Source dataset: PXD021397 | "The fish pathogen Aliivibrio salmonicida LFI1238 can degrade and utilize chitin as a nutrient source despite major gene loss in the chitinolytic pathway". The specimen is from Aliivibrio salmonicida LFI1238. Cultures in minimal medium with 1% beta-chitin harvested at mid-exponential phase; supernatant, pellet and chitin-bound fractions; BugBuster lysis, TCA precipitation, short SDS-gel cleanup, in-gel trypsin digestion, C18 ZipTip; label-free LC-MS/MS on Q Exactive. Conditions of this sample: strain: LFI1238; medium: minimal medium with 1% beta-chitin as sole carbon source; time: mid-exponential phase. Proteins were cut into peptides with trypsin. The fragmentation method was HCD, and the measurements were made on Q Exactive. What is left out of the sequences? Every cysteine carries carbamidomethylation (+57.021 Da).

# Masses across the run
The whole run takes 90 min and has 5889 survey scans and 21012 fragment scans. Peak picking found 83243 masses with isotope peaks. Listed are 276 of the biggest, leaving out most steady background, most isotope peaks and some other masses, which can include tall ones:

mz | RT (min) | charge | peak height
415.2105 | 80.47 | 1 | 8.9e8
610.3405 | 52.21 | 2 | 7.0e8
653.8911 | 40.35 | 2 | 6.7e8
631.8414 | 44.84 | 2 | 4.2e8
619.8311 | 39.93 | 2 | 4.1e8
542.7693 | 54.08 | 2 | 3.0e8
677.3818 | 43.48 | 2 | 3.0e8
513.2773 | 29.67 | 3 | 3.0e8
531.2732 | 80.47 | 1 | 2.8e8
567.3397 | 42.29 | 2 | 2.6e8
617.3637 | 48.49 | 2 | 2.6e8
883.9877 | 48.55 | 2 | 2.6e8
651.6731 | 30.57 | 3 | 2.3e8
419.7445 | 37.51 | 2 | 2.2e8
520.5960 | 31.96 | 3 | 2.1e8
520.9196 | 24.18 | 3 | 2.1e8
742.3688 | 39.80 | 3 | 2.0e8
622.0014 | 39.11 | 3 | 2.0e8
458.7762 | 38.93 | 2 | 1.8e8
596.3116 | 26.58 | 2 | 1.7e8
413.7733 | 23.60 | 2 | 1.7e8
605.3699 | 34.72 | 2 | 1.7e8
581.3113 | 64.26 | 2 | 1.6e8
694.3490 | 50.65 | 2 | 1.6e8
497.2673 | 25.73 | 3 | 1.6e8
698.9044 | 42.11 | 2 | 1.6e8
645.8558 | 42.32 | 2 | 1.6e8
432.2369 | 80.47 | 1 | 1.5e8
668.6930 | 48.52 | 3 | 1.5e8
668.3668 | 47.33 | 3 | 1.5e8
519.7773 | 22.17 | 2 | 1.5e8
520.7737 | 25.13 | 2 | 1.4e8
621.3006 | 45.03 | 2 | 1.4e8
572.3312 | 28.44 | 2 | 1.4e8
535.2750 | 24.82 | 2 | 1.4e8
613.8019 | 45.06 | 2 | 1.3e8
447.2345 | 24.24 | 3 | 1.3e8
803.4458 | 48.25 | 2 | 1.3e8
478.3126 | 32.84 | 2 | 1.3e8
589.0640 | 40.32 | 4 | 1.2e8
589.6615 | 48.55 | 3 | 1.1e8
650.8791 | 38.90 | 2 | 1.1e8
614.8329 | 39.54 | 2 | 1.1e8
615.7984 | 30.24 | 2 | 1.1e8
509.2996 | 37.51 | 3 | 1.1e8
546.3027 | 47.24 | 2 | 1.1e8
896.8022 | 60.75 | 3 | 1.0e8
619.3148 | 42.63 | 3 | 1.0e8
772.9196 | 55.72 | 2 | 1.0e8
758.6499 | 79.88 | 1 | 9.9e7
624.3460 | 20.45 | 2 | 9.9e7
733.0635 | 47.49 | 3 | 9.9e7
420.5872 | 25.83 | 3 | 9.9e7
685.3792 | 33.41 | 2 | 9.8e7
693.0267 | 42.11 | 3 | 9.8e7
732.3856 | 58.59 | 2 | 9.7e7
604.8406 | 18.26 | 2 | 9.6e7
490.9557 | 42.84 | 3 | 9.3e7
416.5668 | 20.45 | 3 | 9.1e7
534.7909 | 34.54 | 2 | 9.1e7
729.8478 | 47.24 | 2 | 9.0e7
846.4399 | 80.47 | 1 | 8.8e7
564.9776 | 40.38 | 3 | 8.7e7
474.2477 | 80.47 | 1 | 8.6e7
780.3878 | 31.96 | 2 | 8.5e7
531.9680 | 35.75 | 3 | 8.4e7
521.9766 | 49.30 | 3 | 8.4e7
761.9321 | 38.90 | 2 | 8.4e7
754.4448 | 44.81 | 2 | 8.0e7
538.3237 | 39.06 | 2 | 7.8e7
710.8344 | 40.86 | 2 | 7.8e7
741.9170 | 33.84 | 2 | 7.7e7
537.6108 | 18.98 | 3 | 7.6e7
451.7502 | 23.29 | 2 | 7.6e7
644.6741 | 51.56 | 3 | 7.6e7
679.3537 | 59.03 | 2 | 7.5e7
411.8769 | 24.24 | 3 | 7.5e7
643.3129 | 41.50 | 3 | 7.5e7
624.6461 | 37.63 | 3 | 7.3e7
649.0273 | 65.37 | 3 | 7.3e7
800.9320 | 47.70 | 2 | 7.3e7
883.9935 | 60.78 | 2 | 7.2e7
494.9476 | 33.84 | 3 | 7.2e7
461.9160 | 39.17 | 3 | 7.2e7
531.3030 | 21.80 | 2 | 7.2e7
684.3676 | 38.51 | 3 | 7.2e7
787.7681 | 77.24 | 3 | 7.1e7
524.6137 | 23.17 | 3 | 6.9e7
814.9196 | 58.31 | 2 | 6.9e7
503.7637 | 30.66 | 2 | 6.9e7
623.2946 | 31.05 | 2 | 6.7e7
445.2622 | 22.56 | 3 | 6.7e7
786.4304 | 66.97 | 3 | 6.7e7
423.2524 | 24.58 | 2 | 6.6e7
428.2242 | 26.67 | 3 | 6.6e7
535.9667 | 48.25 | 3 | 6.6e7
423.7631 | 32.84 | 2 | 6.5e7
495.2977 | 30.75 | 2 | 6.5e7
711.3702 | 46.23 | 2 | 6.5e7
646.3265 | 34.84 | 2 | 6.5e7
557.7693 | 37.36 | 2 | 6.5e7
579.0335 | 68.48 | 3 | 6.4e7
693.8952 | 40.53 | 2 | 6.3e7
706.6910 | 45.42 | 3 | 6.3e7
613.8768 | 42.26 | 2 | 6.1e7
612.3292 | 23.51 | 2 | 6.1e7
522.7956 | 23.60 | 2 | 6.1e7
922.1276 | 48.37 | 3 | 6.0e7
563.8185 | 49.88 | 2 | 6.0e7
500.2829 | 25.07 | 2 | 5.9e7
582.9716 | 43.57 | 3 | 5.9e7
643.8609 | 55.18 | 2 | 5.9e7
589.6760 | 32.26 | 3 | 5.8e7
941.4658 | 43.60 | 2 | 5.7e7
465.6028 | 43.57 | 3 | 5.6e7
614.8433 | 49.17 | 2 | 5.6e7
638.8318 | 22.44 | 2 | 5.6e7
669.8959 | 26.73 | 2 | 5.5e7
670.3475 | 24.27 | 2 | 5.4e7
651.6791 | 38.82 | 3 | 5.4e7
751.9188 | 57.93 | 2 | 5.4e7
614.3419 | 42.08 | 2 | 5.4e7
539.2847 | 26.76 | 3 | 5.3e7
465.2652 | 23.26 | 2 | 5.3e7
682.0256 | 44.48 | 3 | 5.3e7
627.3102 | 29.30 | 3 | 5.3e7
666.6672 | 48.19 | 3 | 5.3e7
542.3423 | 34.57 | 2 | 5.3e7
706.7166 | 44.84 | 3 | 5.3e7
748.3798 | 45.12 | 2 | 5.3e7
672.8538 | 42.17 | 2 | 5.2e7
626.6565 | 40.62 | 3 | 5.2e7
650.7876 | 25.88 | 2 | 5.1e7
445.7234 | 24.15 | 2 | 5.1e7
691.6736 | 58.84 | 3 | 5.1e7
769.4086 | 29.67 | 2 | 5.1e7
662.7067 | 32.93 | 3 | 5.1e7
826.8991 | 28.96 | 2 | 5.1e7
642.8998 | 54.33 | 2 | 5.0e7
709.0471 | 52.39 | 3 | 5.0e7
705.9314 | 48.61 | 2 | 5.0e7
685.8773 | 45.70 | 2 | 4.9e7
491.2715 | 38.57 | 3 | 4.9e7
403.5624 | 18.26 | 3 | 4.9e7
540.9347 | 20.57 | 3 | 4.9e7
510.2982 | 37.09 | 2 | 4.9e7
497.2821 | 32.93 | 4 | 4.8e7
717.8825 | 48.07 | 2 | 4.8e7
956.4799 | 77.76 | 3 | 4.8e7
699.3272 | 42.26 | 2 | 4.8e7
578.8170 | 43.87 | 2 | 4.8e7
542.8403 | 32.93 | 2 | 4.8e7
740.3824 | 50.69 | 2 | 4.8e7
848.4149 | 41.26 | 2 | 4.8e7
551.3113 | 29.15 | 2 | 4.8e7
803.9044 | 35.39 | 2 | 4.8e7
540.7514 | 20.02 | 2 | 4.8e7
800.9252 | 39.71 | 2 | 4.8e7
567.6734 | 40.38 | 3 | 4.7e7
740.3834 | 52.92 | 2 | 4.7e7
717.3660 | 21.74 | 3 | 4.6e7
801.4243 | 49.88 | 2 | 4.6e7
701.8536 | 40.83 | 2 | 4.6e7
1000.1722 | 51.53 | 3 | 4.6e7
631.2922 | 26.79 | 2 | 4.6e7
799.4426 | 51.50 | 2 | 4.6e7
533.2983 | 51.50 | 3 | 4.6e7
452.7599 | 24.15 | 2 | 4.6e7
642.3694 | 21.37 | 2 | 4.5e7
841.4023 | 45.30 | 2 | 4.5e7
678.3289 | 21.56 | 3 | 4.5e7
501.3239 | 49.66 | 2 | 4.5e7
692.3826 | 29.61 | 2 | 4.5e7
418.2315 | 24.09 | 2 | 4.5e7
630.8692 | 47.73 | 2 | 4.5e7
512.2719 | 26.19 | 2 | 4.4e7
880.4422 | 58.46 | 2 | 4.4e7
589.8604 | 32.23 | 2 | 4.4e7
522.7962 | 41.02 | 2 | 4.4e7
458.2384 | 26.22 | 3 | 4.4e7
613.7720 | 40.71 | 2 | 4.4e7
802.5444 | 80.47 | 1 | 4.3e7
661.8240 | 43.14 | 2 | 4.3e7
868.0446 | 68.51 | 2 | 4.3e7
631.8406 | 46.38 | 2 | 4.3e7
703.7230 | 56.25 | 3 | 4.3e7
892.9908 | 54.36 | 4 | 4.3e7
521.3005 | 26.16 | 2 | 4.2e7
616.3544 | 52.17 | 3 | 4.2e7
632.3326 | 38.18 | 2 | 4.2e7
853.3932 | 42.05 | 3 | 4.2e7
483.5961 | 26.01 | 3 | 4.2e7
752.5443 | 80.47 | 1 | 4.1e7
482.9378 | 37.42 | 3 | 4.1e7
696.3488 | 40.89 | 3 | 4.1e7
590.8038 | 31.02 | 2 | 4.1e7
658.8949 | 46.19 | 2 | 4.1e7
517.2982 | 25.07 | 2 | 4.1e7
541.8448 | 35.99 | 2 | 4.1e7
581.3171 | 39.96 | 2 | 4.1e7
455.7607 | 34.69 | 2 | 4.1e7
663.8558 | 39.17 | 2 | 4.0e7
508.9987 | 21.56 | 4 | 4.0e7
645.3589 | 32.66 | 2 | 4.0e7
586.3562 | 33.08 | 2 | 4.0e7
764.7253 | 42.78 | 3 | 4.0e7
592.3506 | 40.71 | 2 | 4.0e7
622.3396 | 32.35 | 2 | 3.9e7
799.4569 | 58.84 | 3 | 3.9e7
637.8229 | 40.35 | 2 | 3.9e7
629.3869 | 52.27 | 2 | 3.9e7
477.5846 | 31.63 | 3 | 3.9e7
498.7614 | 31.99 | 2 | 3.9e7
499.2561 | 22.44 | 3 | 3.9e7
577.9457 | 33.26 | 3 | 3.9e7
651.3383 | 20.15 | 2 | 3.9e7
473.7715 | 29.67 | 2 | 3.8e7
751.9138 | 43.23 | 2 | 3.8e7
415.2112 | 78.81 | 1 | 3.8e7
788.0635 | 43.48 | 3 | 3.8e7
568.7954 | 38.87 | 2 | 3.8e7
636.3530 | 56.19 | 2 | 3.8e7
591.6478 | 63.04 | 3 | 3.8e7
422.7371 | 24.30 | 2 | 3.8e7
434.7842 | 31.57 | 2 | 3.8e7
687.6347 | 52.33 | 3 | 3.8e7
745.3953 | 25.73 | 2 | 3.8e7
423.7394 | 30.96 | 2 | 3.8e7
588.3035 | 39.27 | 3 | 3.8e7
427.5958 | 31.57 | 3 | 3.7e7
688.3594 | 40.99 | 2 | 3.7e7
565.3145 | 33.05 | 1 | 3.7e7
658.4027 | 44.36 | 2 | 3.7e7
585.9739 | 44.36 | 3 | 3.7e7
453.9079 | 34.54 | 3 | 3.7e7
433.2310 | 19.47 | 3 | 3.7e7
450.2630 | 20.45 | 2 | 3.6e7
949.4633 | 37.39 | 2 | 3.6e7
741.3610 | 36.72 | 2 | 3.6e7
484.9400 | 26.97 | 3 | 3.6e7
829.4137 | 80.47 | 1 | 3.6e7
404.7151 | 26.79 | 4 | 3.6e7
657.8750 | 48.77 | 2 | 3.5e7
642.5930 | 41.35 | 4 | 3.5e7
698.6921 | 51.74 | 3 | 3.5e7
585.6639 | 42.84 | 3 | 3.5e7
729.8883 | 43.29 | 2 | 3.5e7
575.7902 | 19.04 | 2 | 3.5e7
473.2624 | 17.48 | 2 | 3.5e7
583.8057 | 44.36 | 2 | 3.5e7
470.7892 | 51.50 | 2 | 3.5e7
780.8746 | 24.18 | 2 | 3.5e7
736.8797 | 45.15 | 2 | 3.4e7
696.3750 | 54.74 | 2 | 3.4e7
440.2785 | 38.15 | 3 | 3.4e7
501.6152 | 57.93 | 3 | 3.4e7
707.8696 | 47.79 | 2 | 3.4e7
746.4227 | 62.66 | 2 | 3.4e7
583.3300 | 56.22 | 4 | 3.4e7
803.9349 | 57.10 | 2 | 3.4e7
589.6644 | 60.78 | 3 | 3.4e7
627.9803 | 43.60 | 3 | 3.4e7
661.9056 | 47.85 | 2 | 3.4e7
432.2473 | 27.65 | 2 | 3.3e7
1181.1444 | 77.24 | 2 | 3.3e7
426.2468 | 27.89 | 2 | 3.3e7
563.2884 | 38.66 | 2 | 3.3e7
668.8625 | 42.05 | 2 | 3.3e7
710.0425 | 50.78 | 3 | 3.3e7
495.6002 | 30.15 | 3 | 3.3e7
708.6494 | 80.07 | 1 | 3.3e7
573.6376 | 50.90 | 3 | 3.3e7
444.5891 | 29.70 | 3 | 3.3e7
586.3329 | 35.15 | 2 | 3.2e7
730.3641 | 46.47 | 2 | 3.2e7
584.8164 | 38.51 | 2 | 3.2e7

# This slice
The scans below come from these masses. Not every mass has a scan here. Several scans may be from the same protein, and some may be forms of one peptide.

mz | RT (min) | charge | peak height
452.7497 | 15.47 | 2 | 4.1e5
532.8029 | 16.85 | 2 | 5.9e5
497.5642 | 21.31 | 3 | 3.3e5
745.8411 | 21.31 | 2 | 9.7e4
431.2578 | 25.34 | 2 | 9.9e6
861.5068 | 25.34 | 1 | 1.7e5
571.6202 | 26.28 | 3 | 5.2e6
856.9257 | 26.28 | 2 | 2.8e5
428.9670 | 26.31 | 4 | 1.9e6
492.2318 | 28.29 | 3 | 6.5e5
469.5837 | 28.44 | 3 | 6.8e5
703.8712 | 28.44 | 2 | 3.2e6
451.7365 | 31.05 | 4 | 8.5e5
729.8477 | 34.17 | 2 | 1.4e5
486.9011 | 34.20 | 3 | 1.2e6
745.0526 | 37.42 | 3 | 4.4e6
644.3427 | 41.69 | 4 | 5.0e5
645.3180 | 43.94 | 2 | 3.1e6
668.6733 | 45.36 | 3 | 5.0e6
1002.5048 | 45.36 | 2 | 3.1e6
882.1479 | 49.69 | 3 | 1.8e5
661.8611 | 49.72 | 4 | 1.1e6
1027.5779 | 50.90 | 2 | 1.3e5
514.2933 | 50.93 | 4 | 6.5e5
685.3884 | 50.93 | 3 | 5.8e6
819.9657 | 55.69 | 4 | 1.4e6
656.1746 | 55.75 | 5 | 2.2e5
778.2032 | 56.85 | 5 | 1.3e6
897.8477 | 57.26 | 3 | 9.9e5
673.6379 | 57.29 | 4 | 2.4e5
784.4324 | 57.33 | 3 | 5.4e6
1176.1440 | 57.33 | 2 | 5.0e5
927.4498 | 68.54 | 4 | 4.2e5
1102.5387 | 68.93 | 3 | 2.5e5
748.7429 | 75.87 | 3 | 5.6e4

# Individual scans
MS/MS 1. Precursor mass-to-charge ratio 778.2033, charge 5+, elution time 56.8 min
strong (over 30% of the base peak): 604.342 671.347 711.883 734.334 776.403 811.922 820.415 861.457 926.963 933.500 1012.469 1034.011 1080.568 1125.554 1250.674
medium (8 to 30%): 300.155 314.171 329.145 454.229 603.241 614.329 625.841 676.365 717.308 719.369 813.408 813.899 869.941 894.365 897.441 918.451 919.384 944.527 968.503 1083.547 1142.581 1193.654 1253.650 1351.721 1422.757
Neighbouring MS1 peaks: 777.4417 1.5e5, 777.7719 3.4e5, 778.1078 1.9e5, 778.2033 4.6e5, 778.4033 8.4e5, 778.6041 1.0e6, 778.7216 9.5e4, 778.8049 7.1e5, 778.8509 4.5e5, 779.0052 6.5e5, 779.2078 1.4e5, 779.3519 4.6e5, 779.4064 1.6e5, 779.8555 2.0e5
Peptide call: no peptide assigned

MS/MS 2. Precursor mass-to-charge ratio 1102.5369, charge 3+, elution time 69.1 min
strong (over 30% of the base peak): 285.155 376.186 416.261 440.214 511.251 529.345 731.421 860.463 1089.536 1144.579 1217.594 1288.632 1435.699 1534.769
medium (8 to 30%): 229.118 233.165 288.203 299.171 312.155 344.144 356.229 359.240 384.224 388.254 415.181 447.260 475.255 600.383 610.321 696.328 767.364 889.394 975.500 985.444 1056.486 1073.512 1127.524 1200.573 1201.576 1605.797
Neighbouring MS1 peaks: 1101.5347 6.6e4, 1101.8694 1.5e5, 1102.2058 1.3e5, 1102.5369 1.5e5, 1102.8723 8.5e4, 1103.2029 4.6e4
Peptide call: GLNVMENMLAANPDVQAVFAQNDEMALGALR as its M+3 isotope (prob. 55%) / GLNVMENMLAAN[Deamidated]PDVQAVFAQNDEMALGALR as its M+2 isotope (prob. 35%) / GLNVMENMLAANPDVQ[Deamidated]AVFAQNDEMALGALR as its M+2 isotope (prob. 5%)
From: Autoinducer 2-binding periplasmic protein LuxP (rbsB, B6EKG9)
Assignments, taking the likeliest candidate: 288.203 is y2; 359.240 is y3; 416.261 is y4; 529.345 is y5; 600.383 is y6; 731.421 is y7; 860.463 is y8; 975.500 is y9; 1089.536 is y10; 1217.594 is y11; 1288.632 is y12; 1435.699 is y13; 1534.769 is y14; 1605.797 is y15; 285.155 is b3; 384.224 is b4; 889.394 is b8; 1073.512 is b10; 1200.573 is y11-NH3; 985.444 is b9-NH3; 1056.486 is b10-NH3; 1127.524 is b11-NH3; 356.229 is a4; 299.171 is int VQA; 312.155 is int PDV; 440.214 is int PDVQ; 511.251 is int PDVQA; 610.321 is int PDVQAV; 1201.576 is y11-NH3 M+1

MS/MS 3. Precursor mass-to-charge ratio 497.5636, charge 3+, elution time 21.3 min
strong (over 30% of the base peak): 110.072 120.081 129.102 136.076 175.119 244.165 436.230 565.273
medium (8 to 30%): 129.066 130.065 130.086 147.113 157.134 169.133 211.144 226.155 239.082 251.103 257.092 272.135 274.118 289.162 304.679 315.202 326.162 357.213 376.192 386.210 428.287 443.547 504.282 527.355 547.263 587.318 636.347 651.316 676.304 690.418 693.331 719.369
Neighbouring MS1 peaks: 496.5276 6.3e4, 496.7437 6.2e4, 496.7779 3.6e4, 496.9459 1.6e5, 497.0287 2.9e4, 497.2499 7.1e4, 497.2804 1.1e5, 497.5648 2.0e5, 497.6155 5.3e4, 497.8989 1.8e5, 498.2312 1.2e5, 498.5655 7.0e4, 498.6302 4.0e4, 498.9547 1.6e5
Peptide call: KLDFM[Oxidation]M[Oxidation]QEFNR (prob. 99%)
From: Outer membrane protein (VSAL_I0208, B6EPJ0)
Assignments: 175.119 is y1; 289.162 is y2; 436.230 is y3; 565.273 is y4; 693.331 is y5; 357.213 is b3; 504.282 is b4; 651.316 is b5; 326.162 is b5^2; 272.135 is y2-NH3; 547.263 is y4-H2O; 676.304 is y5-NH3; 587.318 is b5-CH4SO; 120.081 is Imm-F
Likely co-fragmented peptide: HKEIGAYYVLAPK/3 at m/z 496.95, with 147.113 is y1; 244.165 is y2; 315.202 is y3; 428.287 is y4; 527.355 is y5; 636.347 is b6; 690.418 is y6

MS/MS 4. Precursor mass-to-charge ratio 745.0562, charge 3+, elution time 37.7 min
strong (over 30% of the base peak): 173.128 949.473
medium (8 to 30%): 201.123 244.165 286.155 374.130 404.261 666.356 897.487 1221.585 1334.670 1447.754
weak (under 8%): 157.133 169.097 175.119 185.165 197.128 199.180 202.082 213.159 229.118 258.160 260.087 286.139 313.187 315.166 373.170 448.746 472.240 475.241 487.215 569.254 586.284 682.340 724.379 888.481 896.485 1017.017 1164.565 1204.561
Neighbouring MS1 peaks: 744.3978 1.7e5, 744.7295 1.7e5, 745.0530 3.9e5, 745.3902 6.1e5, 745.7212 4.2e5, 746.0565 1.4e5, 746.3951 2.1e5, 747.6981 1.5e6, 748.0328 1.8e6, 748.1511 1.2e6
Peptide call: TVNSGDLVLLGSQPADFDRTK (prob. 90%)
From: Autoinducer 2-binding periplasmic protein LuxP (rbsB, B6EKG9)
Assignments: 404.261 is y3; 666.356 is y5; 949.473 is y8; 475.241 is y8^2; 1164.565 is y10; 1221.585 is y11; 1334.670 is y12; 1447.754 is y13; 724.379 is y13^2; 1017.017 is y19^2; 201.123 is b2; 315.166 is b3; 1204.561 is y11-NH3; 173.128 is a2; 169.097 is int PA; 185.165 is int LV-CO; 202.082 is int NS; 213.159 is int LV; 229.118 is int DL; 260.087 is int SGD; 286.139 is int GDL; 373.170 is int SGDL; 374.130 is int NSGD

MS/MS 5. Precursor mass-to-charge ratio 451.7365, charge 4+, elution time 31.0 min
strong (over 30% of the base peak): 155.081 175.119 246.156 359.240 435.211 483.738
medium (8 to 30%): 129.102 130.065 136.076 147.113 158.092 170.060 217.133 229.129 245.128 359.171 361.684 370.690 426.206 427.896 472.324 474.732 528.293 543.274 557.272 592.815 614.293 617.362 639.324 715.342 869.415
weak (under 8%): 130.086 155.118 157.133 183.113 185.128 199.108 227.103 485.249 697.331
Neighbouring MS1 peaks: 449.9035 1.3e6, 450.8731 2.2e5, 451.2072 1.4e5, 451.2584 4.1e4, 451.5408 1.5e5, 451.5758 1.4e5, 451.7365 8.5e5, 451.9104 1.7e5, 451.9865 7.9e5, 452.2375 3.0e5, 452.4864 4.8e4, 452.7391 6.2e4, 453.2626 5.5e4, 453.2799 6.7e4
Peptide call: no confident match

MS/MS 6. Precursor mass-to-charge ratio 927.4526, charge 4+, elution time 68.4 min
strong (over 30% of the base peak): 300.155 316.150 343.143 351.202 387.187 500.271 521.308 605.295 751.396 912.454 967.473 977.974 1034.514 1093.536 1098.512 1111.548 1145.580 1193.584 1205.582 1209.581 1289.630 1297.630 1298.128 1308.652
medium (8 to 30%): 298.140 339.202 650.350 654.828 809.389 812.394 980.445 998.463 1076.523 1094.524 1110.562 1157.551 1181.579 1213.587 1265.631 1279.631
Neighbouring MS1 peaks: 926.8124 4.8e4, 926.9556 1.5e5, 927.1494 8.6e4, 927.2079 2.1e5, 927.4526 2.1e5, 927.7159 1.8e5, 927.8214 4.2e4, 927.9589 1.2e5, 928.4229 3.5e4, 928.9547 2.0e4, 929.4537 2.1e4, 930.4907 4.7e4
Peptide call: unassigned

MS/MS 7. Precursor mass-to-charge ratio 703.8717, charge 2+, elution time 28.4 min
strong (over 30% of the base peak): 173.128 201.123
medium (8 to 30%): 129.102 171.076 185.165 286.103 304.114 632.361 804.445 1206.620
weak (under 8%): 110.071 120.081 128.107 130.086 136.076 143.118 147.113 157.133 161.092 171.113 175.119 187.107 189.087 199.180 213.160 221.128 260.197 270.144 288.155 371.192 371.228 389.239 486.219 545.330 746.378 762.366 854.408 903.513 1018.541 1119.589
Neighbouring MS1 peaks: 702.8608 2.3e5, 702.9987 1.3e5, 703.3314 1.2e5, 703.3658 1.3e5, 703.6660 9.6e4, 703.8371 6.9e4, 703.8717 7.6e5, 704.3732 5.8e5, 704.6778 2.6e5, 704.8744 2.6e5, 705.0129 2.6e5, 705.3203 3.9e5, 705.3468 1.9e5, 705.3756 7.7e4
Peptide call: SISTDVTASGVELK (prob. 99%)
From: Outer membrane protein (VSAL_I0208, B6EPJ0)
Assignments: 147.113 is y1; 260.197 is y2; 389.239 is y3; 545.330 is y5; 632.361 is y6; 804.445 is y8; 903.513 is y9; 1018.541 is y10; 1119.589 is y11; 1206.620 is y12; 201.123 is b2; 288.155 is b3; 129.102 is y1-H2O; 130.086 is y1-NH3; 371.228 is y3-H2O; 270.144 is b3-H2O; 371.192 is b4-H2O; 486.219 is b5-H2O; 173.128 is a2; 161.092 is int ST-CO; 171.076 is int ST-H2O; 189.087 is int ST; 286.103 is int STD-H2O; 304.114 is int STD

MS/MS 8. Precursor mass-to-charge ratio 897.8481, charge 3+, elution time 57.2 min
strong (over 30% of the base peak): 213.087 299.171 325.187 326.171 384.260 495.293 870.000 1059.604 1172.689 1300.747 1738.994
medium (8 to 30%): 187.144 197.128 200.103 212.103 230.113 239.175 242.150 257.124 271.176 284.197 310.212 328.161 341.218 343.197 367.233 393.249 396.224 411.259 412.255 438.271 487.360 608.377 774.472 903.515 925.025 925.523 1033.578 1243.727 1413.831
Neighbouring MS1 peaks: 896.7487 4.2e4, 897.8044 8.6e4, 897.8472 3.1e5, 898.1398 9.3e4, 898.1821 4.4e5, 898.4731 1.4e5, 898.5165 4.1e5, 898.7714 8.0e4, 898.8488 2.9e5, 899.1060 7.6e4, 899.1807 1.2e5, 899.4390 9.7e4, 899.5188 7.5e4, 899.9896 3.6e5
Peptide call: GILGATIAQQPDLIGALGVETADKVLK (prob. 99%)
From: Autoinducer 2-binding periplasmic protein LuxP (rbsB, B6EKG9)
Assignments: 487.360 is y4; 774.472 is y7; 903.515 is y8; 1059.604 is y10; 1172.689 is y11; 1243.727 is y12; 1300.747 is y13; 1413.831 is y14; 1738.994 is y17; 870.000 is y17^2; 1033.578 is y20^2; 284.197 is b3; 341.218 is b4; 412.255 is b5; 925.025 is y18-H2O^2; 925.523 is y18-NH3^2; 495.293 is b6-H2O; 608.377 is b7-H2O; 384.260 is a5; 200.103 is int AQ; 212.103 is int GAT-H2O; 213.087 is int PD; 230.113 is int GAT; 242.150 is int LGA; 257.124 is int QQ; 299.171 is int GALG; 326.171 is int PDL; 328.161 is int AQQ; 343.197 is int DKV

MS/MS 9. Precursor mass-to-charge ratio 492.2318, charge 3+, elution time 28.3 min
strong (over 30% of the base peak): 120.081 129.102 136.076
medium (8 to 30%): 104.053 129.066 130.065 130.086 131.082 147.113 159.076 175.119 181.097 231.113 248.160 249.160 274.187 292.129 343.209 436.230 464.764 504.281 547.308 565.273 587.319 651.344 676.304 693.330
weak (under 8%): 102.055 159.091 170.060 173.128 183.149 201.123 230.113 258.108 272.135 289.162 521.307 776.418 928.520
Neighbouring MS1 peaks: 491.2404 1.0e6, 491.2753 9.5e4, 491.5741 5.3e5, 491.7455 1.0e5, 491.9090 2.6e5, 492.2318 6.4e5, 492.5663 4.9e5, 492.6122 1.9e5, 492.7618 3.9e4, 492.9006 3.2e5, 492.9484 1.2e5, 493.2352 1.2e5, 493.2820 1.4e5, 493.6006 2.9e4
Against scan 3, the neutral mass is about 16.00 Da lighter. The peaks in common include scan 3's b4, y1, y2, y3, y4 and y5.
Peptide call: KLDFMM[Oxidation]QEFNR (prob. 70%) / KLDFM[Oxidation]MQEFNR (prob. 30%)
From: Outer membrane protein (VSAL_I0208, B6EPJ0)
Assignments, taking the likeliest candidate: 175.119 is y1; 289.162 is y2; 436.230 is y3; 565.273 is y4; 693.330 is y5; 504.281 is b4; 272.135 is y2-NH3; 676.304 is y5-NH3; 102.055 is Imm-E; 104.053 is Imm-M; 120.081 is Imm-F

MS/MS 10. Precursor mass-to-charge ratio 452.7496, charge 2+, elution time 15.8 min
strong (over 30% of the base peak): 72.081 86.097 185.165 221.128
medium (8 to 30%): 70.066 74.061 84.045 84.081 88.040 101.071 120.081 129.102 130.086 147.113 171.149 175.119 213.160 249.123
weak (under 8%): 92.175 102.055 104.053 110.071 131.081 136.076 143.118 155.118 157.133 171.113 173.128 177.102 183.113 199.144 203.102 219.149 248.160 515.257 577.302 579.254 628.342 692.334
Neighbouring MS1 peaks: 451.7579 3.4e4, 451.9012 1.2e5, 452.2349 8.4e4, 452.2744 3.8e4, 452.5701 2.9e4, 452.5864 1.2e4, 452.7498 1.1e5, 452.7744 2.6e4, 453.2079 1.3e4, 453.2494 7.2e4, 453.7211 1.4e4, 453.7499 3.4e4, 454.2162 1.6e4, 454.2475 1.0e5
Peptide call: VLIEQM[Oxidation]R (prob. 95%)
From: Outer membrane protein (VSAL_I0208, B6EPJ0)
Assignments: 175.119 is y1; 579.254 is y4; 692.334 is y5; 213.160 is b2; 515.257 is y4-CH4SO; 628.342 is y5-CH4SO; 185.165 is a2; 72.081 is Imm-V; 84.045 is Imm-E-H2O; 86.097 is Imm-L/I; 101.071 is Imm-Q; 102.055 is Imm-E; 104.053 is Imm-M

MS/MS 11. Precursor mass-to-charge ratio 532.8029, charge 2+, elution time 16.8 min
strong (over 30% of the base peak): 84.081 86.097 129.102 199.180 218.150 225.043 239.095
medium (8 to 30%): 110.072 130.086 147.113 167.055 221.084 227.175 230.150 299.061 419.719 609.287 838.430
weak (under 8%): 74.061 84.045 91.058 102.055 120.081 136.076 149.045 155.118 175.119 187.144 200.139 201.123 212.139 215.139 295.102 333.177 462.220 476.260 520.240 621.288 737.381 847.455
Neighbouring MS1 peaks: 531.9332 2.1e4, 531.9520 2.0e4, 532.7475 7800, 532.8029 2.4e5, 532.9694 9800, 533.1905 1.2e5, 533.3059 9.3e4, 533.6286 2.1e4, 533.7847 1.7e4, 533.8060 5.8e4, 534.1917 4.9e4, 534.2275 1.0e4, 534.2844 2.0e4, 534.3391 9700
Peptide call: LLTKFEDAK (prob. 99%)
From: Outer membrane protein (VSAL_I0208, B6EPJ0)
Assignments: 147.113 is y1; 218.150 is y2; 333.177 is y3; 462.220 is y4; 609.287 is y5; 737.381 is y6; 838.430 is y7; 419.719 is y7^2; 476.260 is y8^2; 227.175 is b2; 847.455 is b7; 129.102 is y1-H2O; 130.086 is y1-NH3; 200.139 is y2-H2O; 201.123 is y2-NH3; 199.180 is a2; 187.144 is int LT-CO; 212.139 is int TK-H2O; 215.139 is int LT; 230.150 is int TK; 520.240 is int KFED; 74.061 is Imm-T; 84.045 is Imm-E-H2O; 84.081 is Imm-K-NH3; 86.097 is Imm-L/I; 102.055 is Imm-E; 120.081 is Imm-F

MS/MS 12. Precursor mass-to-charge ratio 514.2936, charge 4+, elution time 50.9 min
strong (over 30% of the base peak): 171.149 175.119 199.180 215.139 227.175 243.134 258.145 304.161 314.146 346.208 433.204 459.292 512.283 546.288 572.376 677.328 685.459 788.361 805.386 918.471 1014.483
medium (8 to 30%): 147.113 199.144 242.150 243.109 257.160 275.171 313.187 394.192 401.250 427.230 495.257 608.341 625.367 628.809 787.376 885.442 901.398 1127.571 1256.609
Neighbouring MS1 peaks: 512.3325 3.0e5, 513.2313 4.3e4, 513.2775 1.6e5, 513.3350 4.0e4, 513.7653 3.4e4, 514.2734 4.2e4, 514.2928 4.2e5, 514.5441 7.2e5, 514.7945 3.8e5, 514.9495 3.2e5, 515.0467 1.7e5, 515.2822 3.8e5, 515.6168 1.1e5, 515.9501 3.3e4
Peptide call: IELDSGRVEQELILLAQK (prob. 99%)
From: Outer membrane protein (VSAL_I0208, B6EPJ0)
Assignments: 147.113 is y1; 275.171 is y2; 346.208 is y3; 459.292 is y4; 572.376 is y5; 685.459 is y6; 243.134 is b2; 1127.571 is b10; 1256.609 is b11; 628.809 is b11^2; 257.160 is y2-H2O; 258.145 is y2-NH3; 215.139 is a2; 313.187 is int LAQ
Likely co-fragmented peptide: VVANQIIQMLEER/3 at m/z 514.95, with 175.119 is y1; 199.144 is b2; 304.161 is y2; 433.204 is y3; 512.283 is b5; 546.288 is y4; 625.367 is b6; 677.328 is y5; 805.386 is y6; 918.471 is y7

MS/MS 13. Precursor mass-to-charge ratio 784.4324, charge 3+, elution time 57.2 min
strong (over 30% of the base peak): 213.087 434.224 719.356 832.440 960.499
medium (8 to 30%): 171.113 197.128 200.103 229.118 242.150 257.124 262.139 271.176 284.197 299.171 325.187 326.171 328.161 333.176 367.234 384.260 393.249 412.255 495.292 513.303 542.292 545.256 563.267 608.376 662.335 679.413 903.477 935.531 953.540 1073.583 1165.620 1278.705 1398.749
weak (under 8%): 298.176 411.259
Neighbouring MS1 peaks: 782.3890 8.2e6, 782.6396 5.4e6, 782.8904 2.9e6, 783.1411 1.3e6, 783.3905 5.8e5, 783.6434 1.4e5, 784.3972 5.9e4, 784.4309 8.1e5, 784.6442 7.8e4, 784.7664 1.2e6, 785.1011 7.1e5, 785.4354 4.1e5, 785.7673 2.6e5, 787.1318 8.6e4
Compared with scan 8, this peptide measures about 340.25 Da lighter. Shared peaks include scan 8's b3 and b5. Moved by the same mass: that scan's y7 to 434.224 (y4 here), y8 to 563.267 (y5 here), y10 to 719.356 (y7 here), y11 to 832.440 (y8 here), y12 to 903.477 (y9 here).
Peptide call: GILGATIAQQPDLIGALGVETADK (prob. 99%)
From: Autoinducer 2-binding periplasmic protein LuxP (rbsB, B6EKG9)
Assignments: 262.139 is y2; 333.176 is y3; 434.224 is y4; 563.267 is y5; 662.335 is y6; 719.356 is y7; 832.440 is y8; 903.477 is y9; 960.499 is y10; 1073.583 is y11; 1398.749 is y14; 171.113 is b2; 284.197 is b3; 412.255 is b5; 513.303 is b6; 953.540 is b10; 1165.620 is b12; 1278.705 is b13; 545.256 is y5-H2O; 495.292 is b6-H2O; 608.376 is b7-H2O; 679.413 is b8-H2O; 935.531 is b10-H2O; 384.260 is a5; 200.103 is int AQ; 213.087 is int PD; 229.118 is int DL; 242.150 is int LGA; 257.124 is int QQ; 299.171 is int GALG; 326.171 is int PDL; 328.161 is int AQQ

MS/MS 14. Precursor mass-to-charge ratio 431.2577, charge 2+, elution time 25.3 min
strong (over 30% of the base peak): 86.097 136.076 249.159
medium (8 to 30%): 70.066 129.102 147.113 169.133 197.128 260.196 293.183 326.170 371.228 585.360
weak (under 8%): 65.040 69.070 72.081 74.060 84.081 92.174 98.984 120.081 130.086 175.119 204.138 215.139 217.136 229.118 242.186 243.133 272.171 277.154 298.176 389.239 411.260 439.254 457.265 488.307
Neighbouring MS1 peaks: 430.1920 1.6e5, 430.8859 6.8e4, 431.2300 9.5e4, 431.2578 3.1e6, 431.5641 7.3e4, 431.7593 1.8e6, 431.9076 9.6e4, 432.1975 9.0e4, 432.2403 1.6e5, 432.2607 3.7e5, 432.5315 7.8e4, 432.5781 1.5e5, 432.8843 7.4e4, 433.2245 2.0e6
Peptide call: YIPVELK (prob. 99%)
From: Autoinducer 2-binding periplasmic protein LuxP (rbsB, B6EKG9)
Assignments: 147.113 is y1; 260.196 is y2; 389.239 is y3; 488.307 is y4; 585.360 is y5; 293.183 is y5^2; 277.154 is b2; 129.102 is y1-H2O; 130.086 is y1-NH3; 242.186 is y2-H2O; 371.228 is y3-H2O; 249.159 is a2; 169.133 is int PV-CO; 197.128 is int PV; 215.139 is int EL-CO; 229.118 is int VE; 243.133 is int EL; 326.170 is int PVE; 439.254 is int IPVE; 70.066 is Imm-P; 72.081 is Imm-V; 84.081 is Imm-K-NH3; 86.097 is Imm-L/I; 136.076 is Imm-Y

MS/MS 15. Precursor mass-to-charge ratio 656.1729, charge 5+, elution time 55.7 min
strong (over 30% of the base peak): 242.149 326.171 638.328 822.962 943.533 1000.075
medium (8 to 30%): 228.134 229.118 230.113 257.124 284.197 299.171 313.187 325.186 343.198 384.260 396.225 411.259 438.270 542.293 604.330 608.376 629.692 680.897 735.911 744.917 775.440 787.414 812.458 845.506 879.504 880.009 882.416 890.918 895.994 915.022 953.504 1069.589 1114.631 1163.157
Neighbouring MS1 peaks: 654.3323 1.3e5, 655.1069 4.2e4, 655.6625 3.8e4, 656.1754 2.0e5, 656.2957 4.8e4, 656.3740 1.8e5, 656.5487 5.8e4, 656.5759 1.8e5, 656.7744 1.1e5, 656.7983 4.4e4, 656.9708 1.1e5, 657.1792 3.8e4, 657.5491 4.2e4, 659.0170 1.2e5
Peptide call: GILGATIAQQPDLIGALGVETADKVLKGETVAK (prob. 90%)
From: Autoinducer 2-binding periplasmic protein LuxP (rbsB, B6EKG9)
Assignments: 604.330 is y6; 845.506 is y8; 744.917 is y14^2; 822.962 is y16^2; 879.504 is y17^2; 915.022 is y18^2; 943.533 is y19^2; 1000.075 is y20^2; 775.440 is y23^3; 284.197 is b3; 735.911 is y14-H2O^2; 608.376 is b7-H2O; 230.113 is int GAT; 242.149 is int LGA; 299.171 is int GALG; 313.187 is int IAQ; 326.171 is int PDL; 343.198 is int DKV; 880.009 is y17^2 M+1

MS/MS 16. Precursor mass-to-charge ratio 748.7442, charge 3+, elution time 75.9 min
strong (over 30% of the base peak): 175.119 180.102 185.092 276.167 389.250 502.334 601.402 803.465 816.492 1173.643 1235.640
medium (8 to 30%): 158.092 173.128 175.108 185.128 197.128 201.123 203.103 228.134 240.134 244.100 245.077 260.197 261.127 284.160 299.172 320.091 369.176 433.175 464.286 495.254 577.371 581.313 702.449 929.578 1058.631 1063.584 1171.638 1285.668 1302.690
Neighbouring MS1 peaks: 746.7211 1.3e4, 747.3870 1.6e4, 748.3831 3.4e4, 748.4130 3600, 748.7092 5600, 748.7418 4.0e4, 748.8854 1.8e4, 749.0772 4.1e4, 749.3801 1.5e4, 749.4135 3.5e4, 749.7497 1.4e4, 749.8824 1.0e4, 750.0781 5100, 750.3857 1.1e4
Peptide call: TTVSAALNALEDELNTVLLTR (prob. 99%)
From: HTH-type transcriptional regulator, LysR-family (VSAL_II1044, B6ESV0)
Assignments: 175.119 is y1; 276.167 is y2; 389.250 is y3; 502.334 is y4; 601.402 is y5; 702.449 is y6; 816.492 is y7; 929.578 is y8; 1173.643 is y10; 1302.690 is y11; 203.103 is b2; 158.092 is y1-NH3; 1285.668 is y11-NH3; 185.092 is b2-H2O; 284.160 is b3-H2O; 175.108 is a2; 173.128 is int TV-CO; 185.128 is int AL; 201.123 is int TV; 228.134 is int LN; 245.077 is int ED; 299.172 is int ALN

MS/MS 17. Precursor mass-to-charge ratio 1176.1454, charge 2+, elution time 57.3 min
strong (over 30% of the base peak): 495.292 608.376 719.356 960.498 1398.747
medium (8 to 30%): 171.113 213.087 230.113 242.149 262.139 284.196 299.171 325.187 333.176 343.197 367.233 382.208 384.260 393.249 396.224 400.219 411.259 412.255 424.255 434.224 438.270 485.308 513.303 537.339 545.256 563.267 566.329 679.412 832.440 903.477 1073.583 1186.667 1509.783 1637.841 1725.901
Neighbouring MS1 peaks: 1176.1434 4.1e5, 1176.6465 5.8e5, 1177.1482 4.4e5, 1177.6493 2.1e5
The same neutral mass as scan 13, in a different charge state and at about the same time. The peaks in common include scan 13's y4, y5, y7, y8, y9, y10, y11 and y14.
Peptide call: GILGATIAQQPDLIGALGVETADK (prob. 99%)
From: Autoinducer 2-binding periplasmic protein LuxP (rbsB, B6EKG9)
Assignments: 262.139 is y2; 333.176 is y3; 434.224 is y4; 563.267 is y5; 719.356 is y7; 832.440 is y8; 903.477 is y9; 960.498 is y10; 1073.583 is y11; 1186.667 is y12; 1398.747 is y14; 1725.901 is y17; 171.113 is b2; 284.196 is b3; 412.255 is b5; 513.303 is b6; 545.256 is y5-H2O; 1509.783 is y15-NH3; 1637.841 is y16-NH3; 495.292 is b6-H2O; 608.376 is b7-H2O; 679.412 is b8-H2O; 384.260 is a5; 485.308 is a6; 213.087 is int PD; 230.113 is int GAT; 242.149 is int LGA; 299.171 is int GALG; 343.197 is int LGAT

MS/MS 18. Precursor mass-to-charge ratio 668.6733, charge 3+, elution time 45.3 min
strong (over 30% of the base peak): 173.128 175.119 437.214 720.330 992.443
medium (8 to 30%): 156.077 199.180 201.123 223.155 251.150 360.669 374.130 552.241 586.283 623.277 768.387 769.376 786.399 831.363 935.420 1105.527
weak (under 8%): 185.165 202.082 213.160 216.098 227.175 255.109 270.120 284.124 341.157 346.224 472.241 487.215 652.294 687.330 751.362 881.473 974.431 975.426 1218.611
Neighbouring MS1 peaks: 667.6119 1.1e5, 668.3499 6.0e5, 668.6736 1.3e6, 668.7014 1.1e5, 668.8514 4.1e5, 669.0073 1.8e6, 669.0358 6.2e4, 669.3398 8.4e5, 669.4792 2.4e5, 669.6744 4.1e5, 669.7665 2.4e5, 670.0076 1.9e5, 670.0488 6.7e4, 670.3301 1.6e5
Relative to scan 4, this peptide measures about 229.15 Da lighter. Recurring here: that scan's b2. Shifted by that mass, divided by the ion's charge: scan 4's y3 to 175.119 (y1 here), y5 to 437.214 (y3 here), y8 to 720.330 (y6 here), y8^2 to 360.669 (y6^2 here), y10 to 935.420 (y8 here).
Peptide call: TVNSGDLVLLGSQPADFDR (prob. 99%)
From: Autoinducer 2-binding periplasmic protein LuxP (rbsB, B6EKG9)
Assignments: 175.119 is y1; 437.214 is y3; 552.241 is y4; 623.277 is y5; 720.330 is y6; 360.669 is y6^2; 935.420 is y8; 992.443 is y9; 1105.527 is y10; 1218.611 is y11; 201.123 is b2; 687.330 is b7; 786.399 is b8; 831.363 is y7-NH3; 974.431 is y9-H2O; 768.387 is b8-H2O; 769.376 is b8-NH3; 881.473 is b9-H2O; 173.128 is a2; 185.165 is int LV-CO; 199.180 is int LL-CO; 202.082 is int NS; 213.160 is int LV; 216.098 is int SQ; 227.175 is int LL; 284.124 is int PAD; 374.130 is int NSGD; 975.426 is y9-H2O M+1

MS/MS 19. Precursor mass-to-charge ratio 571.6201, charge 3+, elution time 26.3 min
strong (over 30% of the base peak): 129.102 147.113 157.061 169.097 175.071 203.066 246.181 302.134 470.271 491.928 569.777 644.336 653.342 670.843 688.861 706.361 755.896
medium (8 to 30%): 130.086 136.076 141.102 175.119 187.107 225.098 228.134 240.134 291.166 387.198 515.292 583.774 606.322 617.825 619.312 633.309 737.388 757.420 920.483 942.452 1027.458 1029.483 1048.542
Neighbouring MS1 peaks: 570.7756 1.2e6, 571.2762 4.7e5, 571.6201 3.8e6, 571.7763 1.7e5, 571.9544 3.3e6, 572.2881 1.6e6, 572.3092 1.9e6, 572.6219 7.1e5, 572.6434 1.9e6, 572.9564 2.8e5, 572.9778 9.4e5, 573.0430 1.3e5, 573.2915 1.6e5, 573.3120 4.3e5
Peptide call: SDVAEELDRLDSHVK (prob. 99%)
From: Outer membrane protein (VSAL_I0208, B6EPJ0)
Assignments: 147.113 is y1; 246.181 is y2; 470.271 is y4; 606.322 is y10^2; 670.843 is y11^2; 706.361 is y12^2; 755.896 is y13^2; 203.066 is b2; 302.134 is b3; 129.102 is y1-H2O; 130.086 is y1-NH3; 175.071 is a2
Likely co-fragmented peptide: AGLPAASVQYIEKPDR/3 at m/z 572.31, with 175.119 is y1; 387.198 is y3; 515.292 is y4; 644.336 is y5; 757.420 is y6; 920.483 is y7; 1048.542 is y8

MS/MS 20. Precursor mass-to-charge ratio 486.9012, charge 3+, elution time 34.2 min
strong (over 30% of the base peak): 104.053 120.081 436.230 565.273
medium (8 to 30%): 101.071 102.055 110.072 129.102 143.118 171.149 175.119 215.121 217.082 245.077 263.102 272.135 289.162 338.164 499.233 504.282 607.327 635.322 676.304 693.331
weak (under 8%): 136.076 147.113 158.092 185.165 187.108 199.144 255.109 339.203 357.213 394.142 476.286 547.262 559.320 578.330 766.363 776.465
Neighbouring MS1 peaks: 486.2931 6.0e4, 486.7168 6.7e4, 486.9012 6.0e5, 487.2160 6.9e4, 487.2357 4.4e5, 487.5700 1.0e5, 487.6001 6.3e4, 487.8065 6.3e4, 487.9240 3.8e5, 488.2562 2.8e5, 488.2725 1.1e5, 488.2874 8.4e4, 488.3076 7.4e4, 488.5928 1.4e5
Against scan 3, the neutral mass is about 31.99 Da lighter. Shared peaks include that scan's b3, b4, y1, y2, y3, y4 and y5.
Peptide call: KLDFMMQEFNR (prob. 99%)
From: Outer membrane protein (VSAL_I0208, B6EPJ0)
Assignments: 175.119 is y1; 289.162 is y2; 436.230 is y3; 565.273 is y4; 693.331 is y5; 357.213 is b3; 504.282 is b4; 635.322 is b5; 766.363 is b6; 158.092 is y1-NH3; 272.135 is y2-NH3; 547.262 is y4-H2O; 676.304 is y5-NH3; 338.164 is y5-H2O^2; 339.203 is b3-H2O; 476.286 is a4; 607.327 is a5; 263.102 is int DF; 394.142 is int DFM; 101.071 is Imm-Q; 102.055 is Imm-E; 104.053 is Imm-M; 120.081 is Imm-F

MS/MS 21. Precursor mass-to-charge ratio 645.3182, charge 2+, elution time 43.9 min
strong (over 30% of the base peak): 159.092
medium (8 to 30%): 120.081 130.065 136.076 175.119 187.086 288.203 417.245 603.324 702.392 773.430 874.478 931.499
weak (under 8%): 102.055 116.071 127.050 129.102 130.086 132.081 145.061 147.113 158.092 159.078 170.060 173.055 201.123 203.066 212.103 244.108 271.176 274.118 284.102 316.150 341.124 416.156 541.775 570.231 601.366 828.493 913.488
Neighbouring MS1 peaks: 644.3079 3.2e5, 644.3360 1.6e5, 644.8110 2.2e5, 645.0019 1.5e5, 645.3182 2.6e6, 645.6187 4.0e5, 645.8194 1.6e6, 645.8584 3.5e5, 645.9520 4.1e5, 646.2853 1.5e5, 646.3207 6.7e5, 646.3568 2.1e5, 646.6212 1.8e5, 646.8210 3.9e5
Peptide call: GDWGTAVWEIR (prob. 99%)
From: Outer membrane protein (VSAL_I0208, B6EPJ0)
Assignments: 175.119 is y1; 288.203 is y2; 417.245 is y3; 603.324 is y4; 702.392 is y5; 773.430 is y6; 874.478 is y7; 931.499 is y8; 173.055 is b2; 416.156 is b4; 158.092 is y1-NH3; 271.176 is y2-NH3; 913.488 is y8-H2O; 341.124 is b3-H2O; 570.231 is b6-H2O; 145.061 is a2; 159.078 is int GT; 244.108 is int WG; 102.055 is Imm-E; 159.092 is Imm-W

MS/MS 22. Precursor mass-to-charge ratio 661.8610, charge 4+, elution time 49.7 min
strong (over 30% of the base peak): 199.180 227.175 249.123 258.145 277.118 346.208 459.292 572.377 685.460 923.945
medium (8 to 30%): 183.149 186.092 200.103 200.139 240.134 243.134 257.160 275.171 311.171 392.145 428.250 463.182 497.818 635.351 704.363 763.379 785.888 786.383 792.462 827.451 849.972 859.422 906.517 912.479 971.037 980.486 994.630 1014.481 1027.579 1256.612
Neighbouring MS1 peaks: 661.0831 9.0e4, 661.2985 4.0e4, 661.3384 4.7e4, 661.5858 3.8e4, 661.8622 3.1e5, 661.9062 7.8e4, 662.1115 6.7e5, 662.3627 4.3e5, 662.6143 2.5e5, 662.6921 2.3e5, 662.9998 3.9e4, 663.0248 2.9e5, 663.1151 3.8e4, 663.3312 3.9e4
Relative to scan 12, the neutral mass is about 590.27 Da heavier. Shared peaks include scan 12's y2, y3, y4, y5 and y6. Moved by the same mass, divided by the ion's charge: that scan's b11^2 to 923.945 (b16^2 here).
Peptide call: FEDAKIELDSGRVEQELILLAQK (prob. 99%)
From: Outer membrane protein (VSAL_I0208, B6EPJ0)
Assignments: 275.171 is y2; 346.208 is y3; 459.292 is y4; 572.377 is y5; 685.460 is y6; 792.462 is y14^2; 849.972 is y15^2; 906.517 is y16^2; 971.037 is y17^2; 1027.579 is y18^2; 277.118 is b2; 392.145 is b3; 463.182 is b4; 704.363 is b6; 859.422 is b15^2; 923.945 is b16^2; 980.486 is b17^2; 257.160 is y2-H2O; 258.145 is y2-NH3; 786.383 is b14-H2O^2; 249.123 is a2; 199.180 is int LI-CO; 200.103 is int AQ; 200.139 is int AK; 227.175 is int LI; 243.134 is int IE; 428.250 is int DAKI

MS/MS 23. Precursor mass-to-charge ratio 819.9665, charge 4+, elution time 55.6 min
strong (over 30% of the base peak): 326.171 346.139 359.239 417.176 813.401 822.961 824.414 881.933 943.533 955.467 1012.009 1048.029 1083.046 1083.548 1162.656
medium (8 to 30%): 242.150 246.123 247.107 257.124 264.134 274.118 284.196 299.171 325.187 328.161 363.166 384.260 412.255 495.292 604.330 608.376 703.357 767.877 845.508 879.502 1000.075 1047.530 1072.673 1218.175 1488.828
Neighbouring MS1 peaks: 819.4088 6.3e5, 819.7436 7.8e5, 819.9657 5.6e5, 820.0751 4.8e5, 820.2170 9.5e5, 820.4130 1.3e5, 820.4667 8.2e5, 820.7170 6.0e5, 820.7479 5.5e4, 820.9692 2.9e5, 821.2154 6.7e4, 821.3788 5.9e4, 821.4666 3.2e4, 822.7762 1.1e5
Same neutral mass as scan 15, at another charge and at about the same time. The peaks in common include that scan's b3, y6, y8, y16^2, y17^2, y19^2 and y20^2.
Peptide call: GILGATIAQQPDLIGALGVETADKVLKGETVAK (prob. 90%)
From: Autoinducer 2-binding periplasmic protein LuxP (rbsB, B6EKG9)
Assignments: 604.330 is y6; 845.508 is y8; 1072.673 is y10; 1488.828 is y14; 822.961 is y16^2; 879.502 is y17^2; 943.533 is y19^2; 1000.075 is y20^2; 1162.656 is y23^2; 284.196 is b3; 412.255 is b5; 1218.175 is y24-NH3^2; 495.292 is b6-H2O; 608.376 is b7-H2O; 384.260 is a5; 242.150 is int LGA; 299.171 is int GALG; 326.171 is int PDL; 328.161 is int AQQ

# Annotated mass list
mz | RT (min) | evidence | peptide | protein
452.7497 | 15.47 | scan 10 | VLIEQM[Oxidation]R | Outer membrane protein (B6EPJ0)
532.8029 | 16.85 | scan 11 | LLTKFEDAK | Outer membrane protein (B6EPJ0)
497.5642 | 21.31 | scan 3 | KLDFM[Oxidation]M[Oxidation]QEFNR | Outer membrane protein (B6EPJ0)
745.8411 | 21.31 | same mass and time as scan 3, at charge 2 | KLDFM[Oxidation]M[Oxidation]QEFNR | Outer membrane protein (B6EPJ0)
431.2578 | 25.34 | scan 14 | YIPVELK | rbsB
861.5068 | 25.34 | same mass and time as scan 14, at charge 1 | YIPVELK | rbsB
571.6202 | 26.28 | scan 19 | SDVAEELDRLDSHVK | Outer membrane protein (B6EPJ0)
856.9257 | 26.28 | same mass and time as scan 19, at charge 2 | SDVAEELDRLDSHVK | Outer membrane protein (B6EPJ0)
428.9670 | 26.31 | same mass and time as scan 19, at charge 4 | SDVAEELDRLDSHVK | Outer membrane protein (B6EPJ0)
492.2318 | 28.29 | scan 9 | KLDFMM[Oxidation]QEFNR (site uncertain) | Outer membrane protein (B6EPJ0)
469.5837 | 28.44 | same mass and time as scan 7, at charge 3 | SISTDVTASGVELK | Outer membrane protein (B6EPJ0)
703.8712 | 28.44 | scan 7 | SISTDVTASGVELK | Outer membrane protein (B6EPJ0)
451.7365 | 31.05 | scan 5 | not assigned | -
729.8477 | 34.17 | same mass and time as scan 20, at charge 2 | KLDFMMQEFNR | Outer membrane protein (B6EPJ0)
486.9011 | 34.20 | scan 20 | KLDFMMQEFNR | Outer membrane protein (B6EPJ0)
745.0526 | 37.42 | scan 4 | TVNSGDLVLLGSQPADFDRTK | rbsB
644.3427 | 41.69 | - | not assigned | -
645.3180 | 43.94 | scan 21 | GDWGTAVWEIR | Outer membrane protein (B6EPJ0)
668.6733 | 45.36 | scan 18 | TVNSGDLVLLGSQPADFDR | rbsB
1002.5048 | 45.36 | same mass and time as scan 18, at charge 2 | TVNSGDLVLLGSQPADFDR | rbsB
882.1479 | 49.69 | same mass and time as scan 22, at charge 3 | FEDAKIELDSGRVEQELILLAQK | Outer membrane protein (B6EPJ0)
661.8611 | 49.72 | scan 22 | FEDAKIELDSGRVEQELILLAQK | Outer membrane protein (B6EPJ0)
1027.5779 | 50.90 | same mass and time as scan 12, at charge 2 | IELDSGRVEQELILLAQK | Outer membrane protein (B6EPJ0)
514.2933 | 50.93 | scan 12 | IELDSGRVEQELILLAQK | Outer membrane protein (B6EPJ0)
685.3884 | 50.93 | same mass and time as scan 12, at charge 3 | IELDSGRVEQELILLAQK | Outer membrane protein (B6EPJ0)
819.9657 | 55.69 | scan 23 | GILGATIAQQPDLIGALGVETADKVLKGETVAK | rbsB
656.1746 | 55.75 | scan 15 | GILGATIAQQPDLIGALGVETADKVLKGETVAK | rbsB
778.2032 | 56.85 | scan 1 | not assigned | -
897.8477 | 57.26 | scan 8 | GILGATIAQQPDLIGALGVETADKVLK | rbsB
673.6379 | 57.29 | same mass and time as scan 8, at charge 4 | GILGATIAQQPDLIGALGVETADKVLK | rbsB
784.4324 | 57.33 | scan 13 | GILGATIAQQPDLIGALGVETADK | rbsB
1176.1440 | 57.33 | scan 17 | GILGATIAQQPDLIGALGVETADK | rbsB
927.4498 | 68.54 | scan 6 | not assigned | -
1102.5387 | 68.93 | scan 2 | GLNVMENMLAANPDVQAVFAQNDEMALGALR as its M+3 isotope (uncertain) | rbsB
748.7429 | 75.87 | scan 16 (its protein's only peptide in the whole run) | TTVSAALNALEDELNTVLLTR | HTH-type transcriptional regulator, LysR-family (B6ESV0) (rests on one peptide)

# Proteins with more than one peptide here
- Scans 2, 4, 8, 13, 14, 15, 17, 18 and 23: 7 peptides of Autoinducer 2-binding periplasmic protein LuxP (rbsB, B6EKG9). These scans cover residues 171-222 and 249-288 of its 292 residues.
- Scans 3, 7, 9, 10, 11, 12, 19, 20, 21 and 22: 8 peptides of Outer membrane protein (VSAL_I0208, B6EPJ0). These scans cover residues 15-25, 185-226, 241-251 and 260-280 of its 287 residues.